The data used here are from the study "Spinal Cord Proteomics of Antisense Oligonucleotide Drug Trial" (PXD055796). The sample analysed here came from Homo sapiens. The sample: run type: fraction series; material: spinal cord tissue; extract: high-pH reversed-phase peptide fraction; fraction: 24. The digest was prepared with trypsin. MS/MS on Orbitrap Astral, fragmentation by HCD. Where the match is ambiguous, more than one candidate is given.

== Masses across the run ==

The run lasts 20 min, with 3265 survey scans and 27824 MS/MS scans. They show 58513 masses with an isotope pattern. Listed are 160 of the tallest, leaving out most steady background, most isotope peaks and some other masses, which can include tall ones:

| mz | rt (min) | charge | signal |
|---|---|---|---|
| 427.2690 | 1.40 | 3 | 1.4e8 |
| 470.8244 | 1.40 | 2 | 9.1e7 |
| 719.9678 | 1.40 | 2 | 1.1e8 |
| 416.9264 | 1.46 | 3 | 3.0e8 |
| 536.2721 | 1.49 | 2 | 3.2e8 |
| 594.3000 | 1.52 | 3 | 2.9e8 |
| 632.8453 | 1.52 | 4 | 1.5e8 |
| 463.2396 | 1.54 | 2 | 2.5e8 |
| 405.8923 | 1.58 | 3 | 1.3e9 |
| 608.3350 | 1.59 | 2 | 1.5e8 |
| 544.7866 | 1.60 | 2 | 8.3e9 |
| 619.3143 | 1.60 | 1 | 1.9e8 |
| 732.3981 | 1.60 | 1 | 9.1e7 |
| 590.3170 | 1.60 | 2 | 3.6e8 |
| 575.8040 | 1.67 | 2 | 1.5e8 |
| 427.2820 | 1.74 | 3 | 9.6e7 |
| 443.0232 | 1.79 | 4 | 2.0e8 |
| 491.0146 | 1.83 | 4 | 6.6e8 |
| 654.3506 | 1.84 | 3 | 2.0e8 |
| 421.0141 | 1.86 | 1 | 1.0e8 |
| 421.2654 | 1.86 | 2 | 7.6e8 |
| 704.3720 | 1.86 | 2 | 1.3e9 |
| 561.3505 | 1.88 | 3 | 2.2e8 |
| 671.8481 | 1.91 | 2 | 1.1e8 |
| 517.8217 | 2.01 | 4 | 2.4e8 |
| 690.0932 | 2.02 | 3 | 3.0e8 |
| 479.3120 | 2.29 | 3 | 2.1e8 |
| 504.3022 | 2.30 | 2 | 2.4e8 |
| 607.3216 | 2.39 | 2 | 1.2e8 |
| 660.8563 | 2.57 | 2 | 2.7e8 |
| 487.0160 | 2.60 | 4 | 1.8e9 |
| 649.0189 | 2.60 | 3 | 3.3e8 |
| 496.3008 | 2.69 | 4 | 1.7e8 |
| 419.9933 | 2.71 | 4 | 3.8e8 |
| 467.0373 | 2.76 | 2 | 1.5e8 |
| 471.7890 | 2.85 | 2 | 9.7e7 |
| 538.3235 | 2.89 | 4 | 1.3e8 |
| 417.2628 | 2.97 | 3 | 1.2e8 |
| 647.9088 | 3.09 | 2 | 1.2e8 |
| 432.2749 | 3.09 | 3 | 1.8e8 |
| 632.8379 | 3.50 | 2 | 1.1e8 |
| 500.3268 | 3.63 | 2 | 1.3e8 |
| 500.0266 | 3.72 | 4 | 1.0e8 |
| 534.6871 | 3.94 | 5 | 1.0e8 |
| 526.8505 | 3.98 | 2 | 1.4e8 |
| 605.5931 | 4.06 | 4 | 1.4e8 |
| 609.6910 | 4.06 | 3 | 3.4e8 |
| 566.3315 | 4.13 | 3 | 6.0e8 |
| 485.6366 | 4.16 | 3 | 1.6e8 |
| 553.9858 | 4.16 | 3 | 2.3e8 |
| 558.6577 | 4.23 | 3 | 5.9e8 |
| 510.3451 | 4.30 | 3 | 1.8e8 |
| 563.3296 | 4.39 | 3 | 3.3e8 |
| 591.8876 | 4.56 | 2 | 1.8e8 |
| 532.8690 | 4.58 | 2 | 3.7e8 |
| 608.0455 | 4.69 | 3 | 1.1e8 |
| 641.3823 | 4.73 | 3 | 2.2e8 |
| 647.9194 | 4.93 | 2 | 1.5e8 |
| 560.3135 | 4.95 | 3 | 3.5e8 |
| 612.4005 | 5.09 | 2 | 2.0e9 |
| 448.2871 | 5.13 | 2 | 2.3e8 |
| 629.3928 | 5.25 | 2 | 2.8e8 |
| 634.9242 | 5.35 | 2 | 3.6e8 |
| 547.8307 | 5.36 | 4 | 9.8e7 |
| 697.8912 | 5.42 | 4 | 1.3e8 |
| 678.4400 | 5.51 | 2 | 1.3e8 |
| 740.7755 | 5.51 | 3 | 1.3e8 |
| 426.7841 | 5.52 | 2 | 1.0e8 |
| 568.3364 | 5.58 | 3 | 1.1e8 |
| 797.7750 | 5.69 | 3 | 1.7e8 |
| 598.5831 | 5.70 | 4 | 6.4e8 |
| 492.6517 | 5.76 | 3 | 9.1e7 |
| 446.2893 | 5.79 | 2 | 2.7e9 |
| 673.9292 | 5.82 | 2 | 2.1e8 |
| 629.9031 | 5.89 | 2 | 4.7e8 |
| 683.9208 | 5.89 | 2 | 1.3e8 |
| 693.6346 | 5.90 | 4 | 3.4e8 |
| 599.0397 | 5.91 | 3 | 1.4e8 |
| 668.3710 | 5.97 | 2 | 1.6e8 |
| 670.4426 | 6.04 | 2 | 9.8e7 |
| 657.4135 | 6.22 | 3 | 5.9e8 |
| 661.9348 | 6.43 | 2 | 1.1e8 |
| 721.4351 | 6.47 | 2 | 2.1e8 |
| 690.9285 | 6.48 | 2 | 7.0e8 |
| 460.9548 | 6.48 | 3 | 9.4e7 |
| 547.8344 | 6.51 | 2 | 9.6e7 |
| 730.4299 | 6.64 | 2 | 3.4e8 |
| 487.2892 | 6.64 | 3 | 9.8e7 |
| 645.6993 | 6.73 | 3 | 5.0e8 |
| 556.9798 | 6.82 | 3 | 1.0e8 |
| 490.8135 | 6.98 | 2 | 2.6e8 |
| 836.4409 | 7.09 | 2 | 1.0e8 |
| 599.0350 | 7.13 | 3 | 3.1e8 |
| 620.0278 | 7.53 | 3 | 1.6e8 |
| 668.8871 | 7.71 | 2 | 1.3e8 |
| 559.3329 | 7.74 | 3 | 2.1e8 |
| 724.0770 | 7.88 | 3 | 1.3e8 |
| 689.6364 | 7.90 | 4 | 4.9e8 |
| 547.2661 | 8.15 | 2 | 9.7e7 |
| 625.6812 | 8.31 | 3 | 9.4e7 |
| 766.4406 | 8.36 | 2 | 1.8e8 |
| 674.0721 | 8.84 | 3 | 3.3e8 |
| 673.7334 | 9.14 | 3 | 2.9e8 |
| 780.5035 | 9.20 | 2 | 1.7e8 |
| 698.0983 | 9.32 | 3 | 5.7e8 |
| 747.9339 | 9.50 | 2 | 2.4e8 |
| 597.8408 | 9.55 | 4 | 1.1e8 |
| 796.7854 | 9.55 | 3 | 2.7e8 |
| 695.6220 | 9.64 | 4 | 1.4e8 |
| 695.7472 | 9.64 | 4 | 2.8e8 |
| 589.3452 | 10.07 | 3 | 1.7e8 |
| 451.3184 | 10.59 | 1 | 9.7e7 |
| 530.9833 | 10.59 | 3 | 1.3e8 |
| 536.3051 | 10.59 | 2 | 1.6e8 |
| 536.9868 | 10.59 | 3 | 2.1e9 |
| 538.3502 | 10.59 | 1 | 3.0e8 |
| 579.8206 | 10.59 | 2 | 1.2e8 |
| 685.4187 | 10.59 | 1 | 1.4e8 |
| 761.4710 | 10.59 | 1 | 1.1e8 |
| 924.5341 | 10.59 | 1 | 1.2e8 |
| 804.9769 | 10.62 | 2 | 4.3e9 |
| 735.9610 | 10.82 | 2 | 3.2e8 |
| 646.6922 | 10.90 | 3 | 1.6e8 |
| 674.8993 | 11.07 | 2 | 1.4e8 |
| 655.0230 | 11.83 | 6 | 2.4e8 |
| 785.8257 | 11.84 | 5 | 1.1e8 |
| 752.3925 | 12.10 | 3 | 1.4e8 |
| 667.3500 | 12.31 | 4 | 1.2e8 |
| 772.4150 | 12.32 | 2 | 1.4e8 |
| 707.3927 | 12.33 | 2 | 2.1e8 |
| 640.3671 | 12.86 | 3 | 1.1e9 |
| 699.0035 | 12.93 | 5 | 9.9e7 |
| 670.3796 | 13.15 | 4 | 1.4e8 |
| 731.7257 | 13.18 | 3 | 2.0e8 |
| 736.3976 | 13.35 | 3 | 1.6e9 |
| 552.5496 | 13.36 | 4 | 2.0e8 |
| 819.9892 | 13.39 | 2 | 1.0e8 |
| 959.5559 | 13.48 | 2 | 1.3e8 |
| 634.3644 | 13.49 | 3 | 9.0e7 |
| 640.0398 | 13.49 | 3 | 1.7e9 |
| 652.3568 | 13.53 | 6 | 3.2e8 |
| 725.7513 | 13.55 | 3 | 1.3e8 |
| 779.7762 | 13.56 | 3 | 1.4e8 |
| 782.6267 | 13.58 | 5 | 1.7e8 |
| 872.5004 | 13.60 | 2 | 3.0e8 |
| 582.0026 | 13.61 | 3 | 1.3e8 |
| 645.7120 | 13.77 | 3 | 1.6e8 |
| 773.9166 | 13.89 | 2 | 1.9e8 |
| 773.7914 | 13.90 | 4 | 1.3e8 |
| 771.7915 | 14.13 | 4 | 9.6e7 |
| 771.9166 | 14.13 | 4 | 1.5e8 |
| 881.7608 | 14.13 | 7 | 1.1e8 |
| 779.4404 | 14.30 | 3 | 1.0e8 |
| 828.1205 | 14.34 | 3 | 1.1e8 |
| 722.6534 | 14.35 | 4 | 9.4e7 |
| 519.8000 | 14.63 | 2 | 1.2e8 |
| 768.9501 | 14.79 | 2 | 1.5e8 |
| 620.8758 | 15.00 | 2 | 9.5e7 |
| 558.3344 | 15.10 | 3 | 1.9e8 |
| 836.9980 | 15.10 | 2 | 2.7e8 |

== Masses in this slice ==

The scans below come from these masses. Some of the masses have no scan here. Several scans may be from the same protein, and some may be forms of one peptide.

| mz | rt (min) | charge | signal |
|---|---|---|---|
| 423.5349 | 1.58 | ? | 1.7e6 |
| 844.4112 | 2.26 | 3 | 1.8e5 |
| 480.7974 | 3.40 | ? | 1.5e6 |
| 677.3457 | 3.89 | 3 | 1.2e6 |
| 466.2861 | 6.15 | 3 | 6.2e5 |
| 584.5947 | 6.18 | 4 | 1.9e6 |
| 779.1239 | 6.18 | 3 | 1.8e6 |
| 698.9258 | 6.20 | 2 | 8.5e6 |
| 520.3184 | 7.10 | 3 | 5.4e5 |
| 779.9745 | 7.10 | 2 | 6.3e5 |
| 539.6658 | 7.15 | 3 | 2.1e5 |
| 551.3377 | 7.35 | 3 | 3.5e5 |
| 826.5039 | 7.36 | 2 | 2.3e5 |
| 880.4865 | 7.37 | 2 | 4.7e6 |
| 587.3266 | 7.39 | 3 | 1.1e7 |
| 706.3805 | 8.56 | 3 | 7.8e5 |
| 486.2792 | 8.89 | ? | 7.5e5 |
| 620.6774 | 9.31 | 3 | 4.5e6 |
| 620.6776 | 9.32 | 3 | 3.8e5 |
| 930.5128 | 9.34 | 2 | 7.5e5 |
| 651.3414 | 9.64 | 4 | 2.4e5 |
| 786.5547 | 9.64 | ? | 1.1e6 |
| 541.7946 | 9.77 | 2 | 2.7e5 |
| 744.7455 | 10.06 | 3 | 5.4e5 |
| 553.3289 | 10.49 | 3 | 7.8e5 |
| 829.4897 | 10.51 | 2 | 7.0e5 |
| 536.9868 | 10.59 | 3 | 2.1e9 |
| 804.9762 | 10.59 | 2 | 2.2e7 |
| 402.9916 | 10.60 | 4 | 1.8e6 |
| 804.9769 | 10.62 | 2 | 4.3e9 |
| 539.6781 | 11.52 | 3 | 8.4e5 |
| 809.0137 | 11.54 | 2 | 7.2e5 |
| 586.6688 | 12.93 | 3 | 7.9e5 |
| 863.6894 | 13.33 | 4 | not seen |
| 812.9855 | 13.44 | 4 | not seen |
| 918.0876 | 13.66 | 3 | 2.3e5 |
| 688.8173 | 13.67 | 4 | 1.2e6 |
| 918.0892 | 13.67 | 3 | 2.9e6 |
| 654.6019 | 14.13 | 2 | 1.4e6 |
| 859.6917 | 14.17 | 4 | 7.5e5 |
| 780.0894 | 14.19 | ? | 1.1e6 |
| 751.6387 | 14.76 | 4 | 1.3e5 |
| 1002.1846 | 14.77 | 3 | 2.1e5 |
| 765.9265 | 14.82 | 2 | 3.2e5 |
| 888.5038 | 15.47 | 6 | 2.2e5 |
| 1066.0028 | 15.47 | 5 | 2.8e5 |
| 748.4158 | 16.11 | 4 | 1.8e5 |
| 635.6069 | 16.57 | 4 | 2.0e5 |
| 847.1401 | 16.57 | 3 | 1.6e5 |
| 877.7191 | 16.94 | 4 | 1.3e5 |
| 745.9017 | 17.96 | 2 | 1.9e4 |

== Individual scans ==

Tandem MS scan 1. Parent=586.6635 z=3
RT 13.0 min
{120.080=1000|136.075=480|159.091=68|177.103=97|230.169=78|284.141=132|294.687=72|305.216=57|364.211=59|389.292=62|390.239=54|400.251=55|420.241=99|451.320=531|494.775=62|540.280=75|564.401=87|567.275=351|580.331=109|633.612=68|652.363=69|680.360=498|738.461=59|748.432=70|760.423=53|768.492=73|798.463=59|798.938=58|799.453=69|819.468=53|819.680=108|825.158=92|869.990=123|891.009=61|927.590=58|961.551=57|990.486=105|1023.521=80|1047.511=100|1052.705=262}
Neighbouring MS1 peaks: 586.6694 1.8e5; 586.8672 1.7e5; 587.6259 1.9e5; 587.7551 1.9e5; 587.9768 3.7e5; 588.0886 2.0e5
Rank 1: [TMTpro]-DM[Oxidation]IFYGFLK[TMTpro] - 99%
From: Cytochrome P450 4F11 (CYP4F11, Q9HBI6)
Marked peaks: {"imm. F": 120.08, "imm. Y": 136.08, "whole tag": 305.22, "b1": 420.24, "y1": 451.32, "y2": 564.40, "b2": 567.28, "a3": 652.36, "b3": 680.36, "y4": 768.49, "b5": 990.49, "b6": 1047.51}

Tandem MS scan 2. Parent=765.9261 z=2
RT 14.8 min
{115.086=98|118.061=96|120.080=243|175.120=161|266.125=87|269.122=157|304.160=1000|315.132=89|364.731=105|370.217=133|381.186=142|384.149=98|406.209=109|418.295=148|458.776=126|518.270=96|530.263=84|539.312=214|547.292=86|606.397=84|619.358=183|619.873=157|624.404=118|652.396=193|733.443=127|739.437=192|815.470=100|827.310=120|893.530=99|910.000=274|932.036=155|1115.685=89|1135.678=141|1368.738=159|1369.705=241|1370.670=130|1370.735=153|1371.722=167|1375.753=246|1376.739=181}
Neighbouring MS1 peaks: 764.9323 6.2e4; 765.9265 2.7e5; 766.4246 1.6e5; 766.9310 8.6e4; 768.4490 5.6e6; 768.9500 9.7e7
Rank 1: [TMTpro]-SFLSLFLDER - 99%
From: Dolichol kinase (DOLK, Q9UPQ8)
Marked peaks: {"imm. F": 120.08, "y1": 175.12, "y2": 304.16, "b2": 539.31, "a3": 624.40, "b3": 652.40, "b4": 739.44}

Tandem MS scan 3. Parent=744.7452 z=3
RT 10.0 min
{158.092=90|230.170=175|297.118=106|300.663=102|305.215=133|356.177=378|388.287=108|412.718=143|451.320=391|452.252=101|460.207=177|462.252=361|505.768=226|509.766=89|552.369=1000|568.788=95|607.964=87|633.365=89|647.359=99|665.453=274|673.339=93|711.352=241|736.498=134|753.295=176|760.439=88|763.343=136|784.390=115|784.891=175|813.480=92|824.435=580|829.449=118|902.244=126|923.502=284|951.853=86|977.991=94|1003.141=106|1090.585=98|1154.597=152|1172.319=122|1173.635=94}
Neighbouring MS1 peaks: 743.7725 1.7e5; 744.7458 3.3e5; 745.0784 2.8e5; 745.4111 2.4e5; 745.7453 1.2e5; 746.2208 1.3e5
Rank 1: [TMTpro]-M[Oxidation]MQLVSSGVENALTK[TMTpro] - 95%
From: Perilipin-2 (PLIN2, Q99541)
Marked peaks: {"whole tag": 305.22, "y1": 451.32, "b1": 452.25, "y2": 552.37, "y3": 665.45, "b3": 711.35, "y4": 736.50, "b4-CH4SO": 760.44, "b4": 824.44, "b5": 923.50, "b8-CH4SO": 1090.59, "b8": 1154.60}

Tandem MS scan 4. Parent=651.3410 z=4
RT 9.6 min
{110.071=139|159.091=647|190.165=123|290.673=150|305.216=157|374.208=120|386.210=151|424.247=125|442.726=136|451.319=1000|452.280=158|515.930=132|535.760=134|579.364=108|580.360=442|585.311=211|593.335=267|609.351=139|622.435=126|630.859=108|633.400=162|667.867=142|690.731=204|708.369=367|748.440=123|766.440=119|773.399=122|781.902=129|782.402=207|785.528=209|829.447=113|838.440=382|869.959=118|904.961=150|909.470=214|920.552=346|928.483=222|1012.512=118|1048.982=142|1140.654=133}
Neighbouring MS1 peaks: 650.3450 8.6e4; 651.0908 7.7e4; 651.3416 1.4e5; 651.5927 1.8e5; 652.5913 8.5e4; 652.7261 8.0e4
Rank 1: [TMTpro]-FQQLVHQM[Oxidation]TELC[Carbamidomethyl]WEK[TMTpro] isolated at M+1 - 99%
From: Mitochondrial import inner membrane translocase subunit Tim8 A (TIMM8A, O60220)
Marked peaks: {"imm. H": 110.07, "imm. W": 159.09, "whole tag": 305.22, "y1": 451.32, "b1": 452.28, "y2": 580.36, "b7++": 593.34, "b9-H2O++": 708.37, "y3": 766.44, "b10++": 781.90, "b10++ isotope": 782.40, "b11++": 838.44, "b5": 920.55}

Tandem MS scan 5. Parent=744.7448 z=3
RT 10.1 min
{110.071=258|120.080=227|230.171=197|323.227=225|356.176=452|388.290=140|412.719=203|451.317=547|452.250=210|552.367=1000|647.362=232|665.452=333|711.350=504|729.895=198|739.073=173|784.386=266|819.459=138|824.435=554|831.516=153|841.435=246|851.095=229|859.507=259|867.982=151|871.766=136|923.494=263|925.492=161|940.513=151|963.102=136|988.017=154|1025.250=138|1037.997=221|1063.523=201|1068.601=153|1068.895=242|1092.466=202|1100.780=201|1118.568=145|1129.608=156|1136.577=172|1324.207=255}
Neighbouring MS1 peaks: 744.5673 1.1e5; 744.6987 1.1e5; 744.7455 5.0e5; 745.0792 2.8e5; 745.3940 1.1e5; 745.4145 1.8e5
The same precursor as scan 3 and at about the same time. The peaks in common include that scan's b1, b3, b4, b5, y1, y2 and y3.
Rank 1: [TMTpro]-M[Oxidation]MQLVSSGVENALTK[TMTpro] - 95%
From: Perilipin-2 (PLIN2, Q99541)
Marked peaks: {"y1": 451.32, "b1": 452.25, "y2": 552.37, "y3": 665.45, "b3": 711.35, "precursor-NH3+++": 739.07, "b4": 824.44, "b5-CH4SO": 859.51, "b5": 923.49, "b8-H2O": 1136.58}

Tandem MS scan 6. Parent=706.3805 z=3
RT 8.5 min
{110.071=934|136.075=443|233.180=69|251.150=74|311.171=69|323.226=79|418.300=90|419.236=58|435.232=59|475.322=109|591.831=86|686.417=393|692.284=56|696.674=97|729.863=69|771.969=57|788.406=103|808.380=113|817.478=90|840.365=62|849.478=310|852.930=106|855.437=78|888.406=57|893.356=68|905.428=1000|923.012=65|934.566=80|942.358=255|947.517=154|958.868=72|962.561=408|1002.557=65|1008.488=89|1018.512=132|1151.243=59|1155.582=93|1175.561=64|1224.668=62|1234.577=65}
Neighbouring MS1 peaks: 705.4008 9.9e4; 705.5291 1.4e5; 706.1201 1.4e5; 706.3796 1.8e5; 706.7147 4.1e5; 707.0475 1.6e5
Rank 1: [TMTpro]-LGPNYLHIPVNC[Carbamidomethyl]PYR - 99%
From: Catalase (CAT, P04040)
Marked peaks: {"imm. H": 110.07, "imm. Y": 136.08, "internal-LH": 251.15, "internal-PVN": 311.17, "b1": 418.30, "y3": 435.23, "b2": 475.32, "b4": 686.42, "y5-NH3": 692.28, "y6": 808.38, "b5": 849.48, "y7-NH3": 888.41, "y7": 905.43, "a6": 934.57, "b6": 962.56, "y8": 1018.51, "y9": 1155.58}

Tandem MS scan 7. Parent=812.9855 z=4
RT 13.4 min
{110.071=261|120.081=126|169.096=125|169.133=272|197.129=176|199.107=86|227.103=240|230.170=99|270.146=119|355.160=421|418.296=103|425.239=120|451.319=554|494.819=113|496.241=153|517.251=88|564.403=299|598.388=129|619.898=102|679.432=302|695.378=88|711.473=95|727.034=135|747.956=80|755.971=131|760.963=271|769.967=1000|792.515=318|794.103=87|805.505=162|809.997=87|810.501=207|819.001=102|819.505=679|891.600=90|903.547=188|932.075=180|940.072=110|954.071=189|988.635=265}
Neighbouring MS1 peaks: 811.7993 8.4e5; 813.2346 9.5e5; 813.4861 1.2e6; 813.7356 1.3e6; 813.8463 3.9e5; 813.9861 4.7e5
Rank 1: [TMTpro]-GVAGALRPLVQATVPATPEQPVLDLK[TMTpro] - 90%
From: Putative cytochrome b-c1 complex subunit Rieske-like protein 1 (UQCRFS1P1, P0C7P4) (or a close relative)
Marked peaks: {"internal-PA": 169.10, "internal-VP-CO": 169.13, "internal-VP": 197.13, "internal-TP": 199.11, "internal-PE": 227.10, "internal-PAT": 270.15, "internal-PEQ": 355.16, "internal-PVLD": 425.24, "y1": 451.32, "y6++": 494.82, "internal-PATPE": 496.24, "y2": 564.40, "b10++": 619.90, "y3": 679.43, "b13-H2O++": 760.96, "b13++": 769.97, "y4": 792.52, "b14-H2O++": 810.50, "b14++": 819.51, "b16++": 903.55, "b17++": 954.07, "y6": 988.64}

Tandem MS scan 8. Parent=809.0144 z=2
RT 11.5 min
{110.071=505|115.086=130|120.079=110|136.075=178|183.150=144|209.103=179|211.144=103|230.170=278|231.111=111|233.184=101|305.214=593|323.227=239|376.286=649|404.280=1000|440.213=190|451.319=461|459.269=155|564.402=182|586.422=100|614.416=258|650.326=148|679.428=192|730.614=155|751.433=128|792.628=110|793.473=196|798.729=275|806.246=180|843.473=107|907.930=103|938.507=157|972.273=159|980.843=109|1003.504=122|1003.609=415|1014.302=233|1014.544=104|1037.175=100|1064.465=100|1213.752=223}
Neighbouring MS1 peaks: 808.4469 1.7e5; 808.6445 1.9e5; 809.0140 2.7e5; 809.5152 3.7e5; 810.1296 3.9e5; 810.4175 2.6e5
Rank 1: [TMTpro]-VPLPINDLK[TMTpro] - 99%
From: Epsilon-sarcoglycan (SGCE, O43556)
Marked peaks: {"internal-PL-CO": 183.15, "internal-PL": 211.14, "whole tag": 305.21, "a1": 376.29, "b1": 404.28, "internal-PIND": 440.21, "y1": 451.32, "y2": 564.40, "a3": 586.42, "b3": 614.42, "y3": 679.43, "y4": 793.47, "y6": 1003.61, "y8": 1213.75}

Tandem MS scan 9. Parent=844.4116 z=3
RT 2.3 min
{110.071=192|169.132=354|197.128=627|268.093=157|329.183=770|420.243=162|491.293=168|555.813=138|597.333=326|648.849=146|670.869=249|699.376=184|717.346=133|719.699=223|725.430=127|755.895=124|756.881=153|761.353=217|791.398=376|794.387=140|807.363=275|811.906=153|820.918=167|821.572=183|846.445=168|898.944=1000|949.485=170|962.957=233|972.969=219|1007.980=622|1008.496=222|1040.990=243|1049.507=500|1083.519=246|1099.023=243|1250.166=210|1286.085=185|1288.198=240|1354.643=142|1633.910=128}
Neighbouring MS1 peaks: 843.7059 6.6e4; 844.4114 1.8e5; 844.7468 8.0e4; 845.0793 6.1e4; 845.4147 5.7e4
Rank 1: [TMTpro]-DK[TMTpro]EETEGNESSEATSPVN - 99%
From: Neurofascin (NFASC, O94856)
Marked peaks: {"internal-PV-CO": 169.13, "internal-PV": 197.13, "y3": 329.18, "b1": 420.24, "b3++": 491.29, "b4++": 555.81, "b5-H2O++": 597.33, "b6++": 670.87, "b7++": 699.38, "y7": 717.35, "b9-H2O++": 811.91, "b9++": 820.92, "b11-H2O++": 898.94, "b13++": 1007.98, "b14-H2O++": 1049.51}

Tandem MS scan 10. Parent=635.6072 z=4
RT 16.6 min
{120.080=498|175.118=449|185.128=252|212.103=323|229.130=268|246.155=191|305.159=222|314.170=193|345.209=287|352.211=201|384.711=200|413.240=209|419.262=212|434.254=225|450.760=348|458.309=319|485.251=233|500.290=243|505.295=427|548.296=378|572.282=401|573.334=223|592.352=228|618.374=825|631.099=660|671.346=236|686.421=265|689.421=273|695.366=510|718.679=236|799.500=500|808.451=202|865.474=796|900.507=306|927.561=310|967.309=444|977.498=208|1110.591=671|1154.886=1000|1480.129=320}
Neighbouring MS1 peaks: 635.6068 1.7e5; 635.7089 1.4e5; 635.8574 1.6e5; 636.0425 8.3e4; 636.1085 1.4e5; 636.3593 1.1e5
Rank 1: [TMTpro]-EALAQTVLAEVPTQLVSYFR - 90%
From: Copine-1 (CPNE1, Q99829)
Marked peaks: {"imm. F": 120.08, "y1": 175.12, "y2-NH3": 305.16, "internal-LAE": 314.17, "internal-VLAE": 413.24, "b1": 434.25, "y3": 485.25, "b2": 505.30, "y4": 572.28, "b3": 618.37, "precursor-H2O++++": 631.10, "y5": 671.35, "b4": 689.42, "b6-H2O": 900.51, "y9": 1110.59}
Probable co-eluting peptide: [TMTpro]-NEFIGLQLLDVLAR/3 at m/z 635.71, with y2 246.16, y4 458.31, b2 548.30, y5 573.33, y6 686.42, b3 695.37, y7 799.50, b4 808.45, b5 865.47, y8 927.56

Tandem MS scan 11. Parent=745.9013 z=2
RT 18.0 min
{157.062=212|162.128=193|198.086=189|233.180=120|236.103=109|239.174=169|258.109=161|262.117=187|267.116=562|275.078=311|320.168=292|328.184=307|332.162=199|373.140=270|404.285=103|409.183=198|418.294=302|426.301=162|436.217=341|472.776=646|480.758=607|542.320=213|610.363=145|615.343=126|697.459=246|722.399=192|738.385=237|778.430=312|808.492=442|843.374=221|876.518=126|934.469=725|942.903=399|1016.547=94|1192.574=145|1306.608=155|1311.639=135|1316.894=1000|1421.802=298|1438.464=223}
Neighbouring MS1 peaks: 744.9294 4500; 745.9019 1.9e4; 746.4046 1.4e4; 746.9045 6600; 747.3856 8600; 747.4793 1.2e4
Rank 1: unassigned

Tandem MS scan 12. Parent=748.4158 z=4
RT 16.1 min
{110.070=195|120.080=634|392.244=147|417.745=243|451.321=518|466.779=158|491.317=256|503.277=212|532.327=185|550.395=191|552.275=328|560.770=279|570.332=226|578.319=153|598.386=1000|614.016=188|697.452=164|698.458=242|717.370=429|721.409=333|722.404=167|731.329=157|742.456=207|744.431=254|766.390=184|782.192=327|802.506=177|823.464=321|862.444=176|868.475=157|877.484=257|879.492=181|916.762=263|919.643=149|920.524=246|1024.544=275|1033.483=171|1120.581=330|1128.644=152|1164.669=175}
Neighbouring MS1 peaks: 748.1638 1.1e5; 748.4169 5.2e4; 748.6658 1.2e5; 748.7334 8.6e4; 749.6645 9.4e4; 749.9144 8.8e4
Rank 1: [TMTpro]-SVTELNGDIITNTMTLGDIVFK[TMTpro] isolated at M+1 - 90%
From: Fatty acid-binding protein, liver (FABP1, P07148) (or a close relative)
Marked peaks: {"imm. F": 120.08, "b1": 392.24, "y1": 451.32, "b2": 491.32, "y2": 598.39, "y3": 697.45, "y3 isotope": 698.46, "b4": 721.41, "b8": 1120.58}

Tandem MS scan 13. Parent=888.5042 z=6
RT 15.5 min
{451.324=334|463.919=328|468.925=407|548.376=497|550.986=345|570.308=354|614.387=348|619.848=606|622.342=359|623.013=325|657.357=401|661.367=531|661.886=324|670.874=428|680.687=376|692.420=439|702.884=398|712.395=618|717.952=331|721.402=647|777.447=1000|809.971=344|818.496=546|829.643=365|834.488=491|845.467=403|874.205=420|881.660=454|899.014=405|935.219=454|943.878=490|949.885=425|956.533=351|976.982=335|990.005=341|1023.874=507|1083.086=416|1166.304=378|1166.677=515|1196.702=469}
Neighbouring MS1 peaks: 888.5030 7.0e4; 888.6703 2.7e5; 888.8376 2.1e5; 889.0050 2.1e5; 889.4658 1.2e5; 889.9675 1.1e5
Rank 1: [TMTpro]-K[TMTpro]DGN[Deamidated]ASGTTLLEALDC[Carbamidomethyl]ILPPTRPTDK[TMTpro]PLRLPLQDVYK[TMTpro] isolated at M+2 - 55%; other - 45%
From: Elongation factor 1-alpha 1 (EEF1A1, P68104) (or a close relative), if the peptide is right
Marked peaks: {"y1": 451.32, "y2": 614.39, "b8++": 670.87, "b9-H2O++": 712.40, "b9++": 721.40, "b11++": 834.49, "b12++": 899.01, "y5": 956.53, "y7": 1166.68}

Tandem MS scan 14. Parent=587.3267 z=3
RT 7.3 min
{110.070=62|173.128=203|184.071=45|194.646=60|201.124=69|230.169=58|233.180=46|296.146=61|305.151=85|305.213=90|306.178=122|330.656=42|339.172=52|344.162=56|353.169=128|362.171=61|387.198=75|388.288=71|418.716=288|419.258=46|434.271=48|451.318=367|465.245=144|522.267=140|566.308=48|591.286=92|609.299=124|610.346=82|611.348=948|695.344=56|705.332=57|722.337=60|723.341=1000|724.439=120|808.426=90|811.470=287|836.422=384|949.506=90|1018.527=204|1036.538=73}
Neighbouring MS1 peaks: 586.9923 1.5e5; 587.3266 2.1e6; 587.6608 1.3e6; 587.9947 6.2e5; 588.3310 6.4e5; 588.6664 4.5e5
Rank 1: [TMTpro]-C[Carbamidomethyl]GSNLLSIC[Carbamidomethyl]K[TMTpro] - 99%
From: Myelin proteolipid protein (PLP1, P60201)
Marked peaks: {"internal-LS-CO": 173.13, "internal-LS": 201.12, "whole tag": 305.21, "y2++": 306.18, "y1": 451.32, "b1": 465.25, "b2": 522.27, "b3-H2O": 591.29, "b3": 609.30, "y2": 611.35, "a4": 695.34, "b4-H2O": 705.33, "b4": 723.34, "y3": 724.44, "a5": 808.43, "y4": 811.47, "b5": 836.42, "b6": 949.51, "b7-H2O": 1018.53, "b7": 1036.54}

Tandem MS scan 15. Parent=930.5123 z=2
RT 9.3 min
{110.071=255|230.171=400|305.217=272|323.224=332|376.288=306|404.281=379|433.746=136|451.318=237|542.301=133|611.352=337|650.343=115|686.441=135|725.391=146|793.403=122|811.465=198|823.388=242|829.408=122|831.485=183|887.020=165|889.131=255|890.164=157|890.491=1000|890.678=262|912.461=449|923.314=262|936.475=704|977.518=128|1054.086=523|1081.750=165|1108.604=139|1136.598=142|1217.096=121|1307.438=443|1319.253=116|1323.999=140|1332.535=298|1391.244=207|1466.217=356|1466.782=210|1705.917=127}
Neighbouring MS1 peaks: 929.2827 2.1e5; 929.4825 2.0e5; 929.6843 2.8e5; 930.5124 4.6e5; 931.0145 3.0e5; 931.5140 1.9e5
Against scan 14, this peptide measures about 100.05 Da heavier. Shared peaks include that scan's y1, y2 and y4. Shifted by that mass: that scan's b4 to 823.39 (b5 here), b5 to 936.48 (b6 here), b7 to 1136.60 (b8 here).
Rank 1: [TMTpro]-VC[Carbamidomethyl]GSN[Deamidated]LLSIC[Carbamidomethyl]K[TMTpro] - 90%
From: Myelin proteolipid protein (PLP1, P60201)
Marked peaks: {"a1": 376.29, "b1": 404.28, "y1": 451.32, "y2": 611.35, "y4": 811.47, "b5": 823.39, "b6": 936.48, "b8": 1136.60}

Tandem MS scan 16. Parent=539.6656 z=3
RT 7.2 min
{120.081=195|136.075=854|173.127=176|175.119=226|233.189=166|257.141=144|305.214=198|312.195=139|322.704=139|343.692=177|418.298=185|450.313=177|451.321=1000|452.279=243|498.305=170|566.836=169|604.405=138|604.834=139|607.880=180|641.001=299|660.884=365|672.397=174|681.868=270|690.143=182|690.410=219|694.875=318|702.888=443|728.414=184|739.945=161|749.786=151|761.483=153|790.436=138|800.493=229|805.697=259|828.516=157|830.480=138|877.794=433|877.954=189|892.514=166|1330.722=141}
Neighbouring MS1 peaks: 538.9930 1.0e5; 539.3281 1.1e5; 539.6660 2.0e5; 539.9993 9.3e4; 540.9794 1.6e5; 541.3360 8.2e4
Rank 1: [TMTpro]-IGNTVYITK[TMTpro] - 98%
From: ADAMTS-like protein 3 (ADAMTSL3, P82987)
Marked peaks: {"imm. Y": 136.08, "whole tag": 305.21, "b1": 418.30, "y1": 451.32, "b4-H2O": 672.40, "b4": 690.41, "y4": 828.52}

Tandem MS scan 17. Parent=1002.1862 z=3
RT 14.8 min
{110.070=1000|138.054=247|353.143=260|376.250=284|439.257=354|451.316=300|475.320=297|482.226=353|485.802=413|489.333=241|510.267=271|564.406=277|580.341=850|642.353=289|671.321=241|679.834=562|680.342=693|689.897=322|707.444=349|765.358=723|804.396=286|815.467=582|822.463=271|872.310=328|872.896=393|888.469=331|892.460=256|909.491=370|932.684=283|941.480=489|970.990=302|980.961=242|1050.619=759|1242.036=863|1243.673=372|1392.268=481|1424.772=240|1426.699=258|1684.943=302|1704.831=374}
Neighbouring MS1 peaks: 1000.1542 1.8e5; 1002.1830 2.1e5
Rank 1: [TMTpro]-ALYYWNNEYIM[Oxidation]SLISDNAAK[TMTpro] isolated at M+1 - 90%
From: Serine/threonine-protein phosphatase 2A 56 kDa regulatory subunit gamma isoform (PPP2R5C, Q13362)
Marked peaks: {"b1": 376.25, "y1": 451.32, "b2": 489.33, "y4": 707.44, "b4": 815.47, "y5": 822.46, "y6-NH3": 892.46, "y6": 909.49}

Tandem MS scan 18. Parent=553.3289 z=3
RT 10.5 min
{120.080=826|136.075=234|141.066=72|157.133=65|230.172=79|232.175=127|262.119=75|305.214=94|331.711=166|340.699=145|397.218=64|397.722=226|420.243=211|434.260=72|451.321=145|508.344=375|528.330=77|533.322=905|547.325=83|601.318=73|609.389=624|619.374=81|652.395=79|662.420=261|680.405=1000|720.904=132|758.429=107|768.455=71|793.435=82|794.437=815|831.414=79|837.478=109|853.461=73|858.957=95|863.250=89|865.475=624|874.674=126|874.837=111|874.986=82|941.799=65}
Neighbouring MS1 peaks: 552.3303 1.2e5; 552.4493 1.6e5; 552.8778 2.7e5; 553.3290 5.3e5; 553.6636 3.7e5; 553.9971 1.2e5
Rank 1: [TMTpro]-DLFNAIATGK[TMTpro] - 99%
From: Catalase (CAT, P04040)
Marked peaks: {"imm. F": 120.08, "internal-FN": 262.12, "whole tag": 305.21, "y4-H2O++": 331.71, "b1": 420.24, "y1": 451.32, "y2": 508.34, "b2": 533.32, "precursor-H2O+++": 547.33, "y3": 609.39, "a3": 652.40, "y4-H2O": 662.42, "b3": 680.41, "b4": 794.44, "a5": 837.48, "b5": 865.48}

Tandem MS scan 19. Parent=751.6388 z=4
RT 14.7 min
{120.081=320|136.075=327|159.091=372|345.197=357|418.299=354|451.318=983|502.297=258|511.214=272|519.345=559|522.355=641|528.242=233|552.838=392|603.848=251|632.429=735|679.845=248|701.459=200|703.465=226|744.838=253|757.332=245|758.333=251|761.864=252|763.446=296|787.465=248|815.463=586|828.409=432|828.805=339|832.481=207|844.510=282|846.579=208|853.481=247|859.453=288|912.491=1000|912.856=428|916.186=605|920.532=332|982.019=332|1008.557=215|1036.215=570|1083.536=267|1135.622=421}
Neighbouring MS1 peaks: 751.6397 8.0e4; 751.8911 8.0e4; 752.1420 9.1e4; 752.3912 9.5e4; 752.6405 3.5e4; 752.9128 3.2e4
Rank 1: [TMTpro]-ALYYWNNEYIM[Oxidation]SLISDNAAK[TMTpro] - 60%; other - 40%
From: Serine/threonine-protein phosphatase 2A 56 kDa regulatory subunit gamma isoform (PPP2R5C, Q13362), if the peptide is right
Marked peaks: {"imm. Y": 136.08, "imm. W": 159.09, "y1": 451.32, "y2": 522.36, "a4": 787.47, "b4": 815.46}

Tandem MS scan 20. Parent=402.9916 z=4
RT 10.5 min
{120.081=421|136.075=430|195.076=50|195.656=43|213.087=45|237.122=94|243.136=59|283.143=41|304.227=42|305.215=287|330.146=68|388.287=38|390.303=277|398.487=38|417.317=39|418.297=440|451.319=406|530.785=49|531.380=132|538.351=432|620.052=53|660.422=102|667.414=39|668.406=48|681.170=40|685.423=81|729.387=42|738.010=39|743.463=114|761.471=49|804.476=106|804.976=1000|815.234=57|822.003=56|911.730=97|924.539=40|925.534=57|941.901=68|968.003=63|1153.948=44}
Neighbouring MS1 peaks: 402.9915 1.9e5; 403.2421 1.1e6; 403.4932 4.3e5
Rank 1: [TMTpro]-LIETYFSK[TMTpro] - 99%
From: Myelin proteolipid protein (PLP1, P60201)
Marked peaks: {"imm. F": 120.08, "imm. Y": 136.08, "whole tag": 305.22, "a1": 390.30, "precursor-H2O++++": 398.49, "b1": 418.30, "y1": 451.32, "y6-H2O++": 530.79, "b2": 531.38, "y2": 538.35, "b3": 660.42, "y3-H2O": 667.41, "y3": 685.42, "b4-H2O": 743.46, "b4": 761.47, "precursor++": 804.98, "b5": 924.54}

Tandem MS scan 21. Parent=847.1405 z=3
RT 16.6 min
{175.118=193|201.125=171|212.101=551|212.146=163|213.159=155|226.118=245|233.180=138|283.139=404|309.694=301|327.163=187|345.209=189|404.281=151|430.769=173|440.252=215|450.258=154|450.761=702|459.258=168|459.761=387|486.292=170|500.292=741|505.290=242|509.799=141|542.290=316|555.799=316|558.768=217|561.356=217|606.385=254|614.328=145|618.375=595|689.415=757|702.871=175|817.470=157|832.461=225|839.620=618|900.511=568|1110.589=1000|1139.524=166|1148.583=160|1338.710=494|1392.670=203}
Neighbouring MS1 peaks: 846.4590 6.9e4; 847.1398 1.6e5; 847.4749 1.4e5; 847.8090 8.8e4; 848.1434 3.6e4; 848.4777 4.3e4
Same neutral mass as scan 10, in a different charge state and at about the same time. The peaks in common include scan 10's b2, b3, b4, y1 and y9.
Rank 1: [TMTpro]-EALAQTVLAEVPTQLVSYFR - 90%
From: Copine-1 (CPNE1, Q99829)
Marked peaks: {"y1": 175.12, "internal-PTQ": 327.16, "b2": 505.29, "y9++": 555.80, "b3": 618.38, "b4": 689.42, "b5": 817.47, "b6-H2O": 900.51, "y9": 1110.59, "y11": 1338.71}

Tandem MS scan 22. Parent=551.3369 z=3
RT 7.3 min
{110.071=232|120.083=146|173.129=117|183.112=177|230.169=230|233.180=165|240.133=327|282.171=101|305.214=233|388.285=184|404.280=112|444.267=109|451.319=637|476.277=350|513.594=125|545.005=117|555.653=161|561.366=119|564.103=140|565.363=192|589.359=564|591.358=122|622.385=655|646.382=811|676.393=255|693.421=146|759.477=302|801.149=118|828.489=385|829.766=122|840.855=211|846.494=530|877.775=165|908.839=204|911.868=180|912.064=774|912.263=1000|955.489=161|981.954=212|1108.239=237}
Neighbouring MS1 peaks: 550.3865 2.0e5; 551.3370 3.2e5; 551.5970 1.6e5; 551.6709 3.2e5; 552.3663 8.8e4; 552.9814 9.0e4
Rank 1: [TMTpro]-NGLGLSLAGNK[TMTpro] - 99%
From: InaD-like protein (PATJ, Q8NI35)
Marked peaks: {"whole tag": 305.21, "y1": 451.32, "b2": 476.28, "a3": 561.37, "y2": 565.36, "b3": 589.36, "y3": 622.39, "b4": 646.38, "y4-NH3": 676.39, "y4": 693.42, "b5": 759.48, "b6-H2O": 828.49, "b6": 846.49}

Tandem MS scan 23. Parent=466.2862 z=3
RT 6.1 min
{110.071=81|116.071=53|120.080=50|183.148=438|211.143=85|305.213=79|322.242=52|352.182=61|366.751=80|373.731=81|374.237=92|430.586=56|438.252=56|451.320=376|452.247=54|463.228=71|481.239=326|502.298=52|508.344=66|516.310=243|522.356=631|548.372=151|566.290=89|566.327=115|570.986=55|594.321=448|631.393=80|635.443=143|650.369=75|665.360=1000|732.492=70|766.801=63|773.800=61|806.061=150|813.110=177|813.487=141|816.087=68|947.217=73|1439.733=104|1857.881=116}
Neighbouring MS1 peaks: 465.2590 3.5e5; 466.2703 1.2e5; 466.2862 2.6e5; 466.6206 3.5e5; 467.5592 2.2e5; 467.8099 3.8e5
Rank 1: [TMTpro]-M[Oxidation]AAAPALK[TMTpro] - 85%; [TMTpro]-M[Oxidation]AAAPLAK[TMTpro] - 15%
From: Alpha-mannosidase 2C1 (MAN2C1, Q9NTJ4)
Marked peaks, taking the likeliest candidate: {"whole tag": 305.21, "y4++": 366.75, "y1": 451.32, "b1": 452.25, "a3": 566.33, "b3": 594.32, "y3": 635.44, "b4": 665.36, "y4": 732.49}

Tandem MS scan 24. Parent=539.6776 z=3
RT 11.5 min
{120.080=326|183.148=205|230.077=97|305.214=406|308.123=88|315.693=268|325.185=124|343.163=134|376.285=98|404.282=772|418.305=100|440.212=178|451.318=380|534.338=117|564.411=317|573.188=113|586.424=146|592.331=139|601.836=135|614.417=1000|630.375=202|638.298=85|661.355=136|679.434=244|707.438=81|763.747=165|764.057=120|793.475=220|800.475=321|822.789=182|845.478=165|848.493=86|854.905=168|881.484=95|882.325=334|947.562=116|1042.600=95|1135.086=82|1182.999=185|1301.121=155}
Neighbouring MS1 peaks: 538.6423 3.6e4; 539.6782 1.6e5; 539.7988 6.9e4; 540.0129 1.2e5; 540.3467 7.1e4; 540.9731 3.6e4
The same neutral mass as scan 8, in a different charge state and at about the same time. Recurring here: that scan's b1, b3, y1, y2, y3 and y4.
Rank 1: [TMTpro]-VPLPINDLK[TMTpro] - 99%
From: Epsilon-sarcoglycan (SGCE, O43556)
Marked peaks: {"whole tag": 305.21, "internal-PIN": 325.19, "internal-IND": 343.16, "a1": 376.29, "b1": 404.28, "internal-PIND": 440.21, "y1": 451.32, "y2": 564.41, "a3": 586.42, "b3": 614.42, "y3": 679.43, "y4": 793.48}

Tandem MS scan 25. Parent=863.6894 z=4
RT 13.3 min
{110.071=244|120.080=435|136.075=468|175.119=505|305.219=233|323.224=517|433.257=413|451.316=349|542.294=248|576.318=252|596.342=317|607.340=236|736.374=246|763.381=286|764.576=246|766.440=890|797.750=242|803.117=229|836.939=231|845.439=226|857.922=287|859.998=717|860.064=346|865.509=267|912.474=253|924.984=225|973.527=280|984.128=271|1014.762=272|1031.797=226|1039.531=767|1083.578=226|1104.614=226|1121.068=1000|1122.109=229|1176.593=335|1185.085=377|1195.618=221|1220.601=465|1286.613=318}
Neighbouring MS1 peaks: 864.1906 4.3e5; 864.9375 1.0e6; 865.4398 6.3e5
Rank 1: [TMTpro]-AYGLGVM[Oxidation]AQYGGDNYRPFC[Carbamidomethyl]TEALPLLVR - 90%
From: Importin-5 (IPO5, O00410)
Marked peaks: {"imm. F": 120.08, "imm. Y": 136.08, "y1": 175.12, "b3": 596.34, "b5": 766.44, "b6": 865.51, "y15++": 924.98, "y18++": 1039.53, "b8": 1083.58, "y19++": 1121.07, "y20-NH3++": 1176.59, "y20++": 1185.09, "y21++": 1220.60}

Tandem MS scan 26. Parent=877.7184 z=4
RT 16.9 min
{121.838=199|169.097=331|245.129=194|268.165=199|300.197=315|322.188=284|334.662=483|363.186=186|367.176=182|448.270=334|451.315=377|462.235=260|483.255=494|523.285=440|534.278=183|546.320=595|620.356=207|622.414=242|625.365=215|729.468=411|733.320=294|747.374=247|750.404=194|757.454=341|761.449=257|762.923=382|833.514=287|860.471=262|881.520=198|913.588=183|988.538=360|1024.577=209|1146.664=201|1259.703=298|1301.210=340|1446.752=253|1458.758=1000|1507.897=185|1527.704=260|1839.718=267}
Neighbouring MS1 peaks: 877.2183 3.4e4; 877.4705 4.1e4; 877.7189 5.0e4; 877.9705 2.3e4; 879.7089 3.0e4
Rank 1: [TMTpro]-GPSPLTMGAQDTLPVAAAFTETVNAYFK[TMTpro] isolated at M+2 - 60%; other - 40%
From: SH3-containing GRB2-like protein 3-interacting protein 1 (SGIP1, Q9BQI5), if the peptide is right
Marked peaks: {"y1": 451.32, "b3": 546.32, "b4-H2O": 625.37, "y3": 761.45, "b7": 988.54, "y7": 1146.66}

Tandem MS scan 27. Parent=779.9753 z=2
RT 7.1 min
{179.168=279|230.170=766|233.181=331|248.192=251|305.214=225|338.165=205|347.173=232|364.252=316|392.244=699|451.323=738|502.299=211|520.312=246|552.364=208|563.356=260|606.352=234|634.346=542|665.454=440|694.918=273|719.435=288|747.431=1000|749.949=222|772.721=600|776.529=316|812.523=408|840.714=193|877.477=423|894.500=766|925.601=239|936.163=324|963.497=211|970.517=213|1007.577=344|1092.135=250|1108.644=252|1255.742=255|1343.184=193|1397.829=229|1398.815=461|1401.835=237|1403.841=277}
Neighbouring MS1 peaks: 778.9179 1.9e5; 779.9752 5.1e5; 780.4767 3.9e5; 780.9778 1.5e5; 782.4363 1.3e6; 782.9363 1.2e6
Rank 1: [TMTpro]-SQNIFLTK[TMTpro] - 99%
From: Serine/threonine-protein kinase Nek1 (NEK1, Q96PY6)
Marked peaks: {"whole tag": 305.21, "a1": 364.25, "b1": 392.24, "y1": 451.32, "b2-H2O": 502.30, "b2": 520.31, "y2": 552.36, "a3": 606.35, "b3": 634.35, "y3": 665.45, "a4": 719.44, "b4": 747.43, "y4": 812.52, "b5-NH3": 877.48, "b5": 894.50, "y5": 925.60, "b6": 1007.58, "b7": 1108.64}

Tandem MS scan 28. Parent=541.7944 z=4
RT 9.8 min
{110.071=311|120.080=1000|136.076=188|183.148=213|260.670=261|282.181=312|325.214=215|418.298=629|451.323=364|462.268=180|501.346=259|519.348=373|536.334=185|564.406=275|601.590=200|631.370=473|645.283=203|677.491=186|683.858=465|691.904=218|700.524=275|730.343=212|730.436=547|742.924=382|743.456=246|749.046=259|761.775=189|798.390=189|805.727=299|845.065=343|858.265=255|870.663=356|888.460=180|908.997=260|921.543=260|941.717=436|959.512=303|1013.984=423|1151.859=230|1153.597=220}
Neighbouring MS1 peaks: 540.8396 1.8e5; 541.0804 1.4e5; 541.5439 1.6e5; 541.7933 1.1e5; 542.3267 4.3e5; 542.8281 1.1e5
Rank 1: [TMTpro]-ITFMC[Carbamidomethyl]NDHYILK[TMTpro] isolated at M+1 - 99%
From: C4b-binding protein beta chain (C4BPB, P20851)
Marked peaks: {"imm. H": 110.07, "imm. F": 120.08, "imm. Y": 136.08, "b1": 418.30, "y1": 451.32, "b2": 519.35, "y2": 564.41, "y3": 677.49, "y8++": 683.86}

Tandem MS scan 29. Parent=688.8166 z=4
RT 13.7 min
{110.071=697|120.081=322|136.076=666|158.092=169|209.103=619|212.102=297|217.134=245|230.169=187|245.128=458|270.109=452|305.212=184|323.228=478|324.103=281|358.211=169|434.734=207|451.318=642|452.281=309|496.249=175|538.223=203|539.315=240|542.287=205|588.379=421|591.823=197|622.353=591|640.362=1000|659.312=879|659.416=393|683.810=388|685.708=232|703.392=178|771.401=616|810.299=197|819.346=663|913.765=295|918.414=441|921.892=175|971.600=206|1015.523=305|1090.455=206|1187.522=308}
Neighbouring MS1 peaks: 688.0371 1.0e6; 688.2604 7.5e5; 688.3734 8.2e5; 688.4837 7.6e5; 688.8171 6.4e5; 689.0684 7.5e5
Rank 1: [TMTpro]-FSTMPFLYC[Carbamidomethyl]NPGDVC[Carbamidomethyl]YYASR - 99%
From: Collagen alpha-2(IV) chain (COL4A2, P08572)
Marked peaks: {"imm. F": 120.08, "imm. Y": 136.08, "y1-NH3": 158.09, "internal-NP": 212.10, "y2-NH3": 245.13, "internal-PGD": 270.11, "whole tag": 305.21, "internal-YC[Carbamidomethyl]": 324.10, "internal-PFL": 358.21, "b1": 452.28, "y4": 496.25, "b2": 539.32, "b3-H2O": 622.35, "b3": 640.36, "y5": 659.31, "b4": 771.40, "y6": 819.35, "y7": 918.41, "b6": 1015.52, "y9": 1090.46, "y10": 1187.52}

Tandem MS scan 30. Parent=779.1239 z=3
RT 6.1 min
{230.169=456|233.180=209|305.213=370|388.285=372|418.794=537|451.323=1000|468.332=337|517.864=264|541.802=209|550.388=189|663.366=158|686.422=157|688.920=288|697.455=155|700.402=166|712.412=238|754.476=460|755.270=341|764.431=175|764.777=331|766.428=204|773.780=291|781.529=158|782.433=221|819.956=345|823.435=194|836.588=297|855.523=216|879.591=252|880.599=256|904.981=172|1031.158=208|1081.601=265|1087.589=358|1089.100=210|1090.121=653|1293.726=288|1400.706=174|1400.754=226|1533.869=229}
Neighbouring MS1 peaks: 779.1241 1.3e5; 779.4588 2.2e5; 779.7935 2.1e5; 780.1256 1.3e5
Rank 1: [TMTpro]-K[TMTpro]VVVC[Carbamidomethyl]DNGTGFVK[TMTpro] - 99%
From: Actin-related protein 2 (ACTR2, P61160)
Marked peaks: {"whole tag": 305.21, "b2++": 418.79, "y1": 451.32, "b3++": 468.33, "b4++": 517.86, "y2": 550.39, "y3": 697.46, "b7++": 712.41, "y4": 754.48, "b9-H2O++": 782.43, "b10++": 819.96, "b2": 836.59, "y5": 855.52, "y10": 1400.71}

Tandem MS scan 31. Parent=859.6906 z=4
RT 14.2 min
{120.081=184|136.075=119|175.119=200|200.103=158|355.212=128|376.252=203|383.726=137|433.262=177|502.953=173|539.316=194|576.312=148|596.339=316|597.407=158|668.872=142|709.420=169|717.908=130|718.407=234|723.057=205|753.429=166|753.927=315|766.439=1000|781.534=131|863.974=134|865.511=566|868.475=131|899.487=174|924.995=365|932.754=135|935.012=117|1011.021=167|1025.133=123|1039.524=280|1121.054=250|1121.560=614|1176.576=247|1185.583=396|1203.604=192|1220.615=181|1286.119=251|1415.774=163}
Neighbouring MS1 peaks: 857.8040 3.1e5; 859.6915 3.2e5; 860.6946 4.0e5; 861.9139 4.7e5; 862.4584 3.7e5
Against scan 25, the neutral mass is about 16.00 Da lighter. The peaks in common include scan 25's b3, b5, b6, y1, y15++, y18++, y19++ and y21++.
Rank 1: [TMTpro]-AYGLGVMAQYGGDNYRPFC[Carbamidomethyl]TEALPLLVR - 99%
From: Importin-5 (IPO5, O00410)
Marked peaks: {"imm. F": 120.08, "imm. Y": 136.08, "y1": 175.12, "internal-AQ": 200.10, "b1": 376.25, "b2": 539.32, "b3": 596.34, "y5": 597.41, "b4": 709.42, "b5": 766.44, "y7": 781.53, "b6": 865.51, "y15++": 925.00, "y17++": 1011.02, "y18++": 1039.52, "y19++": 1121.05, "y19++ isotope": 1121.56, "y20-NH3++": 1176.58, "y21++": 1220.62, "y22++": 1286.12, "y12": 1415.77}

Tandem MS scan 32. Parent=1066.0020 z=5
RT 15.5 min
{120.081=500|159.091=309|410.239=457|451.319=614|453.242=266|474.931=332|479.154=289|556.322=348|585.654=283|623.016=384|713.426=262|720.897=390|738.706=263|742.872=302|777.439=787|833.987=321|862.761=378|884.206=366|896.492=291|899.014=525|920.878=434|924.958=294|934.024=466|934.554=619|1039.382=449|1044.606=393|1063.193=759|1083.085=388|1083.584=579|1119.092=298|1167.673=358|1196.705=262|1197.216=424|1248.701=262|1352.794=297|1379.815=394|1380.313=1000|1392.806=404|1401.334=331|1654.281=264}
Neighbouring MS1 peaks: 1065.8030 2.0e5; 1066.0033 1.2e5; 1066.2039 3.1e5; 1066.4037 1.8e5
Rank 1: [TMTpro]-K[TMTpro]DGNASGTTLLEALDC[Carbamidomethyl]ILPPTRPTDK[TMTpro]PLRLPLQ[Deamidated]DVYK[TMTpro] isolated at M+2 - 60%; other - 40%
From: Elongation factor 1-alpha 1 (EEF1A1, P68104) (or a close relative), if the peptide is right
Marked peaks: {"y1": 451.32, "b9++": 720.90, "b10++": 777.44, "b11++": 833.99, "b13++": 934.02, "b16-H2O++": 1119.09, "y15++": 1196.71, "y15++ isotope": 1197.22}

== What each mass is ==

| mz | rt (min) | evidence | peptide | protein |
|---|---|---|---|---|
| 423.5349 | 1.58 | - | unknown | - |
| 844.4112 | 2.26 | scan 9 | [TMTpro]-DK[TMTpro]EETEGNESSEATSPVN | NFASC |
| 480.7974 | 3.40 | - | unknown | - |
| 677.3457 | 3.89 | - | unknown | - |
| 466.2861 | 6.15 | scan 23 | [TMTpro]-M[Oxidation]AAAPALK[TMTpro] | MAN2C1 |
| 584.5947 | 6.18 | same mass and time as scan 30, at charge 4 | [TMTpro]-K[TMTpro]VVVC[Carbamidomethyl]DNGTGFVK[TMTpro] | ACTR2 |
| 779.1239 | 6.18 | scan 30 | [TMTpro]-K[TMTpro]VVVC[Carbamidomethyl]DNGTGFVK[TMTpro] | ACTR2 |
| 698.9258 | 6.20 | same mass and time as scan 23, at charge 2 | [TMTpro]-M[Oxidation]AAAPALK[TMTpro] | MAN2C1 |
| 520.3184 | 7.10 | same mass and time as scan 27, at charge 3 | [TMTpro]-SQNIFLTK[TMTpro] | NEK1 |
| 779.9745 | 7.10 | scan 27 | [TMTpro]-SQNIFLTK[TMTpro] | NEK1 |
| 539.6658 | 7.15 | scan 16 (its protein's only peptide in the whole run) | [TMTpro]-IGNTVYITK[TMTpro] | ADAMTSL3 (rests on one peptide) |
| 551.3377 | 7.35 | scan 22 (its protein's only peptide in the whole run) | [TMTpro]-NGLGLSLAGNK[TMTpro] | PATJ (rests on one peptide) |
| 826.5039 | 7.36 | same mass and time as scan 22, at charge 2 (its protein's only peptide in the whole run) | [TMTpro]-NGLGLSLAGNK[TMTpro] | PATJ (rests on one peptide) |
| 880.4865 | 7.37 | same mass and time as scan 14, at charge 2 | [TMTpro]-C[Carbamidomethyl]GSNLLSIC[Carbamidomethyl]K[TMTpro] | PLP1 |
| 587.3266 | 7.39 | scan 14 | [TMTpro]-C[Carbamidomethyl]GSNLLSIC[Carbamidomethyl]K[TMTpro] | PLP1 |
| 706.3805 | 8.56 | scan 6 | [TMTpro]-LGPNYLHIPVNC[Carbamidomethyl]PYR | CAT |
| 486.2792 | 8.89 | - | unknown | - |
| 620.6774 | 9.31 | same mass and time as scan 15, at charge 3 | [TMTpro]-VC[Carbamidomethyl]GSN[Deamidated]LLSIC[Carbamidomethyl]K[TMTpro] | PLP1 |
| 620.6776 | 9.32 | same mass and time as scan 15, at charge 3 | [TMTpro]-VC[Carbamidomethyl]GSN[Deamidated]LLSIC[Carbamidomethyl]K[TMTpro] | PLP1 |
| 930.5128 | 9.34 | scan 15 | [TMTpro]-VC[Carbamidomethyl]GSN[Deamidated]LLSIC[Carbamidomethyl]K[TMTpro] | PLP1 |
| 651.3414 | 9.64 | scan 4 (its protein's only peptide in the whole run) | [TMTpro]-FQQLVHQM[Oxidation]TELC[Carbamidomethyl]WEK[TMTpro] isolated at M+1 | TIMM8A (rests on one peptide) |
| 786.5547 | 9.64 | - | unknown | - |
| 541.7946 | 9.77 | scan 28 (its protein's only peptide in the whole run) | [TMTpro]-ITFMC[Carbamidomethyl]NDHYILK[TMTpro] isolated at M+1 | C4BPB (rests on one peptide) |
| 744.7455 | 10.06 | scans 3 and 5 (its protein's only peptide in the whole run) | [TMTpro]-M[Oxidation]MQLVSSGVENALTK[TMTpro] | PLIN2 (rests on one peptide) |
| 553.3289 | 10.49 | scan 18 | [TMTpro]-DLFNAIATGK[TMTpro] | CAT |
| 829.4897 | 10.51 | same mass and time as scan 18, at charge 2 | [TMTpro]-DLFNAIATGK[TMTpro] | CAT |
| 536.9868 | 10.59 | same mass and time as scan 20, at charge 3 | [TMTpro]-LIETYFSK[TMTpro] | PLP1 |
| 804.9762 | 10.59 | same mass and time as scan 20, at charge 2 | [TMTpro]-LIETYFSK[TMTpro] | PLP1 |
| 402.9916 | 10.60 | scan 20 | [TMTpro]-LIETYFSK[TMTpro] | PLP1 |
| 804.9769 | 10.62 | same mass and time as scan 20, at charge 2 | [TMTpro]-LIETYFSK[TMTpro] | PLP1 |
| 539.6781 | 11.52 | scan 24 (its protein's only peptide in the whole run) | [TMTpro]-VPLPINDLK[TMTpro] | SGCE (rests on one peptide) |
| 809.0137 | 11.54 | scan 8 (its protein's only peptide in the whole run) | [TMTpro]-VPLPINDLK[TMTpro] | SGCE (rests on one peptide) |
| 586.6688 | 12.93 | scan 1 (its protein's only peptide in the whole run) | [TMTpro]-DM[Oxidation]IFYGFLK[TMTpro] | CYP4F11 (rests on one peptide) |
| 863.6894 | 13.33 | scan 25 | [TMTpro]-AYGLGVM[Oxidation]AQYGGDNYRPFC[Carbamidomethyl]TEALPLLVR | IPO5 |
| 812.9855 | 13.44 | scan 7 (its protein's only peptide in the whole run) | [TMTpro]-GVAGALRPLVQATVPATPEQPVLDLK[TMTpro] | UQCRFS1P1 (or a close relative) (rests on one peptide) |
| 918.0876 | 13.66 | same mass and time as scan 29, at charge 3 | [TMTpro]-FSTMPFLYC[Carbamidomethyl]NPGDVC[Carbamidomethyl]YYASR | COL4A2 |
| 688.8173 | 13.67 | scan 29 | [TMTpro]-FSTMPFLYC[Carbamidomethyl]NPGDVC[Carbamidomethyl]YYASR | COL4A2 |
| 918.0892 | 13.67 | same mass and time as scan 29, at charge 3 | [TMTpro]-FSTMPFLYC[Carbamidomethyl]NPGDVC[Carbamidomethyl]YYASR | COL4A2 |
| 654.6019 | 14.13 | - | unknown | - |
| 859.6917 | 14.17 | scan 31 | [TMTpro]-AYGLGVMAQYGGDNYRPFC[Carbamidomethyl]TEALPLLVR | IPO5 |
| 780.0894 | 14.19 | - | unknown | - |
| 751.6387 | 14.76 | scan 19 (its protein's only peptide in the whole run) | [TMTpro]-ALYYWNNEYIM[Oxidation]SLISDNAAK[TMTpro] (uncertain) | PPP2R5C, if the peptide is right (rests on one peptide) |
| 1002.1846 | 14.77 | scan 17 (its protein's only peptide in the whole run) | [TMTpro]-ALYYWNNEYIM[Oxidation]SLISDNAAK[TMTpro] isolated at M+1 | PPP2R5C (rests on one peptide) |
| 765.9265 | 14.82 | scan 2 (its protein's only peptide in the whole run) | [TMTpro]-SFLSLFLDER | DOLK (rests on one peptide) |
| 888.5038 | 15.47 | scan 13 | [TMTpro]-K[TMTpro]DGN[Deamidated]ASGTTLLEALDC[Carbamidomethyl]ILPPTRPTDK[TMTpro]PLRLPLQDVYK[TMTpro] isolated at M+2 (uncertain) | EEF1A1 (or a close relative), if the peptide is right |
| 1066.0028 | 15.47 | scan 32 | [TMTpro]-K[TMTpro]DGNASGTTLLEALDC[Carbamidomethyl]ILPPTRPTDK[TMTpro]PLRLPLQ[Deamidated]DVYK[TMTpro] isolated at M+2 (uncertain) | EEF1A1 (or a close relative), if the peptide is right |
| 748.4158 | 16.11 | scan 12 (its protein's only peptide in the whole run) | [TMTpro]-SVTELNGDIITNTMTLGDIVFK[TMTpro] isolated at M+1 | FABP1 (or a close relative) (rests on one peptide) |
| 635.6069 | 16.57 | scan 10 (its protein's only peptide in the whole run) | [TMTpro]-EALAQTVLAEVPTQLVSYFR | CPNE1 (rests on one peptide) |
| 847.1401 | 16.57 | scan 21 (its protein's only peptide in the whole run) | [TMTpro]-EALAQTVLAEVPTQLVSYFR | CPNE1 (rests on one peptide) |
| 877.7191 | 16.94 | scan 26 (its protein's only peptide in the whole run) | [TMTpro]-GPSPLTMGAQDTLPVAAAFTETVNAYFK[TMTpro] isolated at M+2 (uncertain) | SGIP1, if the peptide is right (rests on one peptide) |
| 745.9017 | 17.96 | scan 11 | unknown | - |

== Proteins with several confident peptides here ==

- Scans 6 and 18: 2 peptides of Catalase (CAT, P04040). These scans cover residues 264-273 and 366-380 of its 527 residues.
- Scans 14, 15 and 20: 3 peptides of Myelin proteolipid protein (PLP1, P60201). These scans cover residues 46-53 and 219-229 of its 277 residues.